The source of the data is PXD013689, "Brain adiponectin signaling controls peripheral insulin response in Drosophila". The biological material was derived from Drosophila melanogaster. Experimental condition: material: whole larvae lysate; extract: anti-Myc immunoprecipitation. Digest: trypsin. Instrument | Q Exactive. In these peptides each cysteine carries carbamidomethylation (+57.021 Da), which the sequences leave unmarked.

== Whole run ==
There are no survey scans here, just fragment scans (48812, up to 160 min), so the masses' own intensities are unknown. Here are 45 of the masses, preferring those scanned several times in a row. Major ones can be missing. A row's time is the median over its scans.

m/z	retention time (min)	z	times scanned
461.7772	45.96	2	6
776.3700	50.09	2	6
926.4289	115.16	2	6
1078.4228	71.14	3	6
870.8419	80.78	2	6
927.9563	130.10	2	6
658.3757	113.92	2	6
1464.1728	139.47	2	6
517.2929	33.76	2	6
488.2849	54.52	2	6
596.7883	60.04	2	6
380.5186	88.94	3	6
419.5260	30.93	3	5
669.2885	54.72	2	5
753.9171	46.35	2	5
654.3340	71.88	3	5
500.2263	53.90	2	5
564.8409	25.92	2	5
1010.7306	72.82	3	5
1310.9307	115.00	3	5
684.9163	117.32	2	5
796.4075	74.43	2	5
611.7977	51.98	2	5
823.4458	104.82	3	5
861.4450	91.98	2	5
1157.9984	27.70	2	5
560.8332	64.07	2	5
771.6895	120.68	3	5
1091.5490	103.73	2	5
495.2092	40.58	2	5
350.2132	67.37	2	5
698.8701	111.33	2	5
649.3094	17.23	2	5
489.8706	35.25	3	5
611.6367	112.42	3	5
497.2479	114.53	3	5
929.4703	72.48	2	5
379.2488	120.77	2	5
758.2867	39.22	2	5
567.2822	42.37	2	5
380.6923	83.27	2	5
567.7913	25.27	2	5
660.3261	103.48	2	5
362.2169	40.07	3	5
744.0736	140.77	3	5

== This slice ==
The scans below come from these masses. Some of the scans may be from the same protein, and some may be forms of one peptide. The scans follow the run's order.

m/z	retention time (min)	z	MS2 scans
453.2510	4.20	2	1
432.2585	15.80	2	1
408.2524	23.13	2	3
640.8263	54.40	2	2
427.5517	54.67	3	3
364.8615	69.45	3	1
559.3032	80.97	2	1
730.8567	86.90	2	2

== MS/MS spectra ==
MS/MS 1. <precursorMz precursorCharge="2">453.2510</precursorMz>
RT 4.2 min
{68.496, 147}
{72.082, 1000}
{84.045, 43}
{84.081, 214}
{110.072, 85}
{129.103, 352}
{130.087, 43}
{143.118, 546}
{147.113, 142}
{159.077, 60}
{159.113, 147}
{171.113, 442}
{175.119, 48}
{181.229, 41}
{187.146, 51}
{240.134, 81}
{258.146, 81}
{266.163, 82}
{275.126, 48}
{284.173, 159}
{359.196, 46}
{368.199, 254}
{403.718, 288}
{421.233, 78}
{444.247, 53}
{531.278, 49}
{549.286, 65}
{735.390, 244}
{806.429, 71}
Annotation:
147.113	y1+
284.173	y2+
421.233	y3+
549.286	y4+
735.390	y6+
368.199	y6++
806.429	y7+
403.718	y7++
171.113	b2+
258.146	b3+
129.103	y1-H2O+
130.087	y1-NH3+
266.163	y2-H2O+
531.278	y4-H2O+
359.196	y6-H2O++
240.134	b3-H2O+
143.118	a2+
444.247	p-H2O++
159.077	internal AS
275.126	internal HH
72.082	Imm-V
84.045	Imm-Q-NH3
84.081	Imm-K-NH3
110.072	Imm-H
Best match: VASVQHHK
Assignment confidence: 99%

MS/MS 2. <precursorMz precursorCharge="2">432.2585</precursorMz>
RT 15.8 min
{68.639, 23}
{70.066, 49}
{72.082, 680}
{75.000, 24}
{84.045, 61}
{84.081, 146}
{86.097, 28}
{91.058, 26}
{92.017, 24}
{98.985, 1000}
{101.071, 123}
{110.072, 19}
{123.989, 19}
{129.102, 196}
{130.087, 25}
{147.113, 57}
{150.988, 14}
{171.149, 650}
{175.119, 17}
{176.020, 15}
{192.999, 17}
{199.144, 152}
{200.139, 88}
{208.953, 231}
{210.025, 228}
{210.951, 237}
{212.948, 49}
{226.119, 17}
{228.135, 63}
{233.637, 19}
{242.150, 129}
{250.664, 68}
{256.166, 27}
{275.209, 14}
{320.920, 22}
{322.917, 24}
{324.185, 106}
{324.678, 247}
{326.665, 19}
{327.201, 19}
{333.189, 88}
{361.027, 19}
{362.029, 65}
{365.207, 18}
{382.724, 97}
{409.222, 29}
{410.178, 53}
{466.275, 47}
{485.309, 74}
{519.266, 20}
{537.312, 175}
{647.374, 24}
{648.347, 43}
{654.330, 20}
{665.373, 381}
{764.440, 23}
Annotation:
147.113	y1+
466.275	y3+
537.312	y4+
665.373	y5+
333.189	y5++
764.440	y6+
382.724	y6++
199.144	b2+
327.201	b3+
129.102	y1-H2O+
130.087	y1-NH3+
648.347	y5-NH3+
324.678	y5-NH3++
171.149	a2+
200.139	internal VQ-CO
228.135	internal VQ
519.266	internal QAYR
72.082	Imm-V
84.045	Imm-Q-NH3
84.081	Imm-K-NH3
101.071	Imm-Q
Best match: VVQAYRK
Assignment confidence: 99%

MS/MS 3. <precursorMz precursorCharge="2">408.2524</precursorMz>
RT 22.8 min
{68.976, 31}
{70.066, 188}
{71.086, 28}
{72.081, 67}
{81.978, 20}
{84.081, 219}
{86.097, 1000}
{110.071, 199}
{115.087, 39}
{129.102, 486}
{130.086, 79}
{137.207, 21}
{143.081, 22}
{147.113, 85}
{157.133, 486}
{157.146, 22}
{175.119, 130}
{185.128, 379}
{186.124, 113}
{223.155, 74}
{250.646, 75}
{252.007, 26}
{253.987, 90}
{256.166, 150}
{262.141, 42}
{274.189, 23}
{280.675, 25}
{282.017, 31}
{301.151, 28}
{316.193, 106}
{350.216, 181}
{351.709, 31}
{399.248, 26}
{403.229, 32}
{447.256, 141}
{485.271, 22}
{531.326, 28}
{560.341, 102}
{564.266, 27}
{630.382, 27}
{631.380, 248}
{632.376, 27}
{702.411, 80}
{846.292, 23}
Annotation:
147.113	y1+
262.141	y2+
447.256	y4+
560.341	y5+
280.675	y5++
631.380	y6+
316.193	y6++
702.411	y7+
351.709	y7++
185.128	b2+
256.166	b3+
129.102	y1-H2O+
130.086	y1-NH3+
157.133	a2+
399.248	p-H2O++
115.087	internal AA-CO
143.081	internal AA
186.124	internal GK
301.151	internal GKD
84.081	Imm-K-NH3
86.097	Imm-L/I
Best match: LAALGKDK
Assignment confidence: 99%

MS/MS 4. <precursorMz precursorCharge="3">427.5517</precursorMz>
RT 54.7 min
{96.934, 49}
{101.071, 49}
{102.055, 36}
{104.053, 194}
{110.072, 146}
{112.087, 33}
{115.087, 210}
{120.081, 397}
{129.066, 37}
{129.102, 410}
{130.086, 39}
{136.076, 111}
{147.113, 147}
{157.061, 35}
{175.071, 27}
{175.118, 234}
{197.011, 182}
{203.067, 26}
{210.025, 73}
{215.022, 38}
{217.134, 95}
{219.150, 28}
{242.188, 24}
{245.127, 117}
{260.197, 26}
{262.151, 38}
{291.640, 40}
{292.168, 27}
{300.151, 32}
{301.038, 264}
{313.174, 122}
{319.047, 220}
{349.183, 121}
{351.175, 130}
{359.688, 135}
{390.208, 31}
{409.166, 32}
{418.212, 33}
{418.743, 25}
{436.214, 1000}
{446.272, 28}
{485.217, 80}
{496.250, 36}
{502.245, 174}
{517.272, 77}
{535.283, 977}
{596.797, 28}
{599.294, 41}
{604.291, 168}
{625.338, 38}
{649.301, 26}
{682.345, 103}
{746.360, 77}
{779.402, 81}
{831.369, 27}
Annotation:
175.118	y1+
262.151	y2+
349.183	y3+
436.214	y4+
535.283	y5+
682.345	y6+
779.402	y7+
390.208	y7++
502.245	b4+
599.294	b5+
300.151	b5++
746.360	b6+
245.127	y2-NH3+
517.272	y5-H2O+
485.217	b4-NH3+
291.640	b5-NH3++
157.061	internal SS-H2O
175.071	internal SS
101.071	Imm-Q
104.053	Imm-M
112.087	Imm-R-NH3
120.081	Imm-F
Best match: MKQNPFVSSSR
Assignment confidence: 99%

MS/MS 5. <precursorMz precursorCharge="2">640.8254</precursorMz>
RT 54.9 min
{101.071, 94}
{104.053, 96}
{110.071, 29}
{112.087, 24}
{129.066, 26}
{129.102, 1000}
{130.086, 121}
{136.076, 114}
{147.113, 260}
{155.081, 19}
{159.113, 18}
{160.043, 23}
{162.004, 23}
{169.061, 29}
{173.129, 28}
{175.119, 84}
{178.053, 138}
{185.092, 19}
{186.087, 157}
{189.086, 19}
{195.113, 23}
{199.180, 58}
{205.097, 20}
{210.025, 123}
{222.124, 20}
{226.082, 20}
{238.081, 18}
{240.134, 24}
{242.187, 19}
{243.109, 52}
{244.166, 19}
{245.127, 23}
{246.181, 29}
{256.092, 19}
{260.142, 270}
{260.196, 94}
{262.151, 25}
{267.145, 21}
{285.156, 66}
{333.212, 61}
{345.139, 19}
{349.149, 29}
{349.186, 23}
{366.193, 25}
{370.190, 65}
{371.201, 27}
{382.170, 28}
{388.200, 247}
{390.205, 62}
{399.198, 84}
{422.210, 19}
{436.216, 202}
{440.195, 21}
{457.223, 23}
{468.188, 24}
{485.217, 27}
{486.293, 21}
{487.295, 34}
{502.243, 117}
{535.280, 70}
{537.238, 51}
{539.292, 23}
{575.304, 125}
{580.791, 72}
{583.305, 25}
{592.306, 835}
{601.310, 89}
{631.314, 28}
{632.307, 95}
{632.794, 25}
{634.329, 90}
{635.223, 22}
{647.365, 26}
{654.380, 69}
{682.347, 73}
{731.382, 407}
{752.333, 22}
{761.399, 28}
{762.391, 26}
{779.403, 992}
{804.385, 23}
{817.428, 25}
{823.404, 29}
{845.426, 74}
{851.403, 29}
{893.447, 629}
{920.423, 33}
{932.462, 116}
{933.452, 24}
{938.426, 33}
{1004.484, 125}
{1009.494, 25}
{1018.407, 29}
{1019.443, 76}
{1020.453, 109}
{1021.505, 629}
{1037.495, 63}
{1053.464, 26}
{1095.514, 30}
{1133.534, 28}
Same neutral mass as scan 4, at another charge and at about the same time. Recurring here: scan 4's y1+, y2+, y3+, y4+, y5+, y6+, y7+ and y7++.
Annotation:
175.119	y1+
262.151	y2+
349.186	y3+
436.216	y4+
535.280	y5+
682.347	y6+
779.403	y7+
390.205	y7++
893.447	y8+
1021.505	y9+
575.304	y10++
260.142	b2+
388.200	b3+
502.243	b4+
845.426	b7+
932.462	b8+
245.127	y2-NH3+
761.399	y7-H2O+
1004.484	y9-NH3+
370.190	b3-H2O+
485.217	b4-NH3+
632.307	p-NH3++
243.109	internal QN
371.201	internal KQN
101.071	Imm-Q
104.053	Imm-M
112.087	Imm-R-NH3
Best match: MKQNPFVSSSR
Assignment confidence: 99%

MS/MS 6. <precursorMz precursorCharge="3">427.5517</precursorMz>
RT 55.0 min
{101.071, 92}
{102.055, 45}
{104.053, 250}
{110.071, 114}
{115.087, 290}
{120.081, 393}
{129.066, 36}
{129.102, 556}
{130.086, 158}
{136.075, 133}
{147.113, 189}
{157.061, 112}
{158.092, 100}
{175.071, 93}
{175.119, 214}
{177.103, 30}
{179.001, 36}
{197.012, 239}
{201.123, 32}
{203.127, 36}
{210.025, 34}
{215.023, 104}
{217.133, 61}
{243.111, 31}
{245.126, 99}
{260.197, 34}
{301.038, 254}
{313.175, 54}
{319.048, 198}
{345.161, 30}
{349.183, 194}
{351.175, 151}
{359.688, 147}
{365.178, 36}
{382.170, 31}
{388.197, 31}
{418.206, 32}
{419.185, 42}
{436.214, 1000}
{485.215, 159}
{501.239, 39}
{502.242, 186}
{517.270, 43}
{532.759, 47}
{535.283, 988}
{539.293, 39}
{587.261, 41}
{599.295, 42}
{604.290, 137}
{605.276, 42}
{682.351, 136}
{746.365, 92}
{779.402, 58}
Same precursor as scan 4 and at about the same time. Shared peaks include that scan's b5+, b6+, y1+, y3+, y4+, y5+, y6+ and y7+.
Annotation:
175.119	y1+
349.183	y3+
436.214	y4+
535.283	y5+
682.351	y6+
779.402	y7+
388.197	b3+
502.242	b4+
599.295	b5+
746.365	b6+
158.092	y1-NH3+
245.126	y2-NH3+
418.206	y4-H2O+
419.185	y4-NH3+
517.270	y5-H2O+
485.215	b4-NH3+
243.111	b4-NH3++
157.061	internal SS-H2O
175.071	internal SS
101.071	Imm-Q
104.053	Imm-M
120.081	Imm-F
Best match: MKQNPFVSSSR
Assignment confidence: 98%

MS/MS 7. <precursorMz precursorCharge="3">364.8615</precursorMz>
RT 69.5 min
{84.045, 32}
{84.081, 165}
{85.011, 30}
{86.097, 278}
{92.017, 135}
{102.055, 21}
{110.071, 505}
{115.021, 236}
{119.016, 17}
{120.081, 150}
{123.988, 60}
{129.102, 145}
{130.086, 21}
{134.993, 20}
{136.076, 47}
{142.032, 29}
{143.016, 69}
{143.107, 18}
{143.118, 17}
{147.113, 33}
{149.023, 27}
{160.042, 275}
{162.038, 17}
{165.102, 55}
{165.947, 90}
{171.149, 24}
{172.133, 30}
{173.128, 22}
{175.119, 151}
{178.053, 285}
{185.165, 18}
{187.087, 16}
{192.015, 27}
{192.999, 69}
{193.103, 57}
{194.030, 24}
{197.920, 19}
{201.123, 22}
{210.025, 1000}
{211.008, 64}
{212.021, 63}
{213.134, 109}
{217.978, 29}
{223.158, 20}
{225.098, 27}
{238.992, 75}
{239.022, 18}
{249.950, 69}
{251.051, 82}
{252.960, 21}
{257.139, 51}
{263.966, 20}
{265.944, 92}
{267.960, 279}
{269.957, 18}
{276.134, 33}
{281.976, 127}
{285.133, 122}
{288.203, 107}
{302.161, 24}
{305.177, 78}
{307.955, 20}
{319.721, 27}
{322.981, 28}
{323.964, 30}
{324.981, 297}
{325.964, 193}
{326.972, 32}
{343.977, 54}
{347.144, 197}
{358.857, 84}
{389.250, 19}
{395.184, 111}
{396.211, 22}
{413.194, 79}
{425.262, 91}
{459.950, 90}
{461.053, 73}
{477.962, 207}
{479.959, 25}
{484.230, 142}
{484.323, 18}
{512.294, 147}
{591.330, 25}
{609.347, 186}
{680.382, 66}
Annotation:
175.119	y1+
288.203	y2+
425.262	y3+
213.134	y3++
512.294	y4+
609.347	y5+
305.177	y5++
680.382	y6+
285.133	b2+
413.194	b3+
484.230	b4+
591.330	y5-H2O+
396.211	y7-NH3++
395.184	b3-H2O+
257.139	a2+
358.857	p-H2O+++
84.045	Imm-Q-NH3
86.097	Imm-L/I
110.071	Imm-H
120.081	Imm-F
Best match: HFQAPSHIR
Assignment confidence: 99%

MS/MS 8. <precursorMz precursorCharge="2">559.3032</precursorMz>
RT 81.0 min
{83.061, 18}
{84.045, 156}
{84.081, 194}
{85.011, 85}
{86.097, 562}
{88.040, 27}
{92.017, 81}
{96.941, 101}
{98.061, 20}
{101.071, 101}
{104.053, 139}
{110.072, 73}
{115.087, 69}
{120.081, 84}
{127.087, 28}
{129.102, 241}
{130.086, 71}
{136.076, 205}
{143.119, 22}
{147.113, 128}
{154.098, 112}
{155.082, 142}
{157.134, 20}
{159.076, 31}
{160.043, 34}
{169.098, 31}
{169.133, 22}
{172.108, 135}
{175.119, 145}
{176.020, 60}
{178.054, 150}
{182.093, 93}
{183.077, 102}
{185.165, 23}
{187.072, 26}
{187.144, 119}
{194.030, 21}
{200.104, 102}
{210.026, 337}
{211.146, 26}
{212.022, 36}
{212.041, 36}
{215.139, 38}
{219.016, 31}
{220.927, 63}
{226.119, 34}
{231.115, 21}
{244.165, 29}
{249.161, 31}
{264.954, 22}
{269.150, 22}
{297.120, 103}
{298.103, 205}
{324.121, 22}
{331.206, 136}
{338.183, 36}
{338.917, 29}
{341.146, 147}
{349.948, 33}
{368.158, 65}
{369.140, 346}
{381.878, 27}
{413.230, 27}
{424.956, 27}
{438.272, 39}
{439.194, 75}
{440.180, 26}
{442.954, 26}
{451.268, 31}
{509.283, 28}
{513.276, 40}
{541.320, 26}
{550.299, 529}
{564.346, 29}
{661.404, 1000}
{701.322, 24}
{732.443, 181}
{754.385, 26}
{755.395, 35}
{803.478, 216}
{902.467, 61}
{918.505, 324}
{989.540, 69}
Annotation:
175.119	y1+
338.183	y2+
451.268	y3+
564.346	y4+
661.404	y5+
331.206	y5++
732.443	y6+
803.478	y7+
918.505	y8+
989.540	y9+
200.104	b2+
182.093	b2-H2O+
183.077	b2-NH3+
297.120	b3-H2O+
298.103	b3-NH3+
368.158	b4-H2O+
369.140	b4-NH3+
439.194	b5-H2O+
440.180	b5-NH3+
101.071	a1+
172.108	a2+
550.299	p-H2O++
159.076	internal AD-CO
169.098	internal AP
187.072	internal AD
211.146	internal PL
84.045	Imm-Q-NH3
86.097	Imm-L/I
88.040	Imm-D
136.076	Imm-Y
Best match: QADAAPLLYR
Assignment confidence: 99%

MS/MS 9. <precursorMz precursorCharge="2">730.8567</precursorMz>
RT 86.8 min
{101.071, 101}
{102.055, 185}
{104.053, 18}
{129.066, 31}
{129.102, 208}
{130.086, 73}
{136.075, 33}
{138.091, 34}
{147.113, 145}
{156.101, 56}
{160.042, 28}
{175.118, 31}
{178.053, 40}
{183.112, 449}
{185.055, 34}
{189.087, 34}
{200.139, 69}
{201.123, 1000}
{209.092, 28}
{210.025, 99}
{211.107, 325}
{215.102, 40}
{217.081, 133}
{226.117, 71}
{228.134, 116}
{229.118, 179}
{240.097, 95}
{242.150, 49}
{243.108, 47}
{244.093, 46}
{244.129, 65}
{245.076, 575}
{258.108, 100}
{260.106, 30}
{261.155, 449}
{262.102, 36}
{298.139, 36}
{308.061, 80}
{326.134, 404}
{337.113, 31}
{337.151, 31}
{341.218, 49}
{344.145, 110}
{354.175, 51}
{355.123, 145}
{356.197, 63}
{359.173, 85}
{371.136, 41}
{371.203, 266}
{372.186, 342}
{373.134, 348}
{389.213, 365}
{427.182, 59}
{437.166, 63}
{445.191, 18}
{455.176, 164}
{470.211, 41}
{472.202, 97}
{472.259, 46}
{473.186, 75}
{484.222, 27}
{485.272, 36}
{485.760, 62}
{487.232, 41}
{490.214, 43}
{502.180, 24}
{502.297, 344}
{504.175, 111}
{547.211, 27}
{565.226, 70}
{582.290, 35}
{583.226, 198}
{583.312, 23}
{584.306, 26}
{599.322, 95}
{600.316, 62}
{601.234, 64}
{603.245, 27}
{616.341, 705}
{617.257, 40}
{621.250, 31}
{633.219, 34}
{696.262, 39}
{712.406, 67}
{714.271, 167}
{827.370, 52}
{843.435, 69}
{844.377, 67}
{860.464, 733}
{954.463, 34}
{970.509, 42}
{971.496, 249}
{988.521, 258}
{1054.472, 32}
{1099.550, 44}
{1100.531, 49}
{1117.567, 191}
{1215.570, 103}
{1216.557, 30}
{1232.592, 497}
Annotation:
147.113	y1+
261.155	y2+
389.213	y3+
502.297	y4+
616.341	y5+
860.464	y7+
988.521	y8+
1117.567	y9+
1232.592	y10+
229.118	b2+
344.145	b3+
473.186	b4+
129.102	y1-H2O+
130.086	y1-NH3+
244.129	y2-NH3+
371.203	y3-H2O+
372.186	y3-NH3+
485.272	y4-NH3+
843.435	y7-NH3+
971.496	y8-NH3+
1099.550	y9-H2O+
1100.531	y9-NH3+
1215.570	y10-NH3+
211.107	b2-H2O+
326.134	b3-H2O+
455.176	b4-H2O+
714.271	b6-H2O+
102.055	a1+
201.123	a2+
445.191	a4+
200.139	internal LN-CO
215.102	internal VD
217.081	internal DE-CO
228.134	internal LN
240.097	internal EQ-H2O
242.150	internal IQ
243.108	internal QN
245.076	internal DE
258.108	internal EQ
260.106	internal QM
341.218	internal LNI
355.123	internal DEQ-H2O
359.173	internal MLN
373.134	internal DEQ
472.202	internal VDEQ
472.259	internal MLNI
487.232	internal QMLN
504.175	internal DEQM
101.071	Imm-Q
104.053	Imm-M
Best match: EVDEQMLNIQNK
Assignment confidence: 99%

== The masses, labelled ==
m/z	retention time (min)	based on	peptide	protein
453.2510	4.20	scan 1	VASVQHHK	Ost48
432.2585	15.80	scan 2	VVQAYRK	RpL26
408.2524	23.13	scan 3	LAALGKDK	RpL26
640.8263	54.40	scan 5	MKQNPFVSSSR	RpL26
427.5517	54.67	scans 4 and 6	MKQNPFVSSSR	RpL26
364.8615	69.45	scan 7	HFQAPSHIR	RpL26
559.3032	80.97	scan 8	QADAAPLLYR	Ost48
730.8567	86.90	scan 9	EVDEQMLNIQNK	betaTub56D (or a close relative)

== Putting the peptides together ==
- Scans 1 and 8: 2 peptides of Dolichyl-diphosphooligosaccharide--protein glycosyltransferase 48 kDa subunit (Ost48, Q24319). These scans cover residues 172-181 and 290-297 of its 449 residues.
- Scans 2, 3, 4, 5, 6 and 7: 4 peptides of GEO07453p1 (RpL26, Q9VVU2). These scans cover residues 1-11, 18-26, 70-76 and 127-134 of its 149 residues.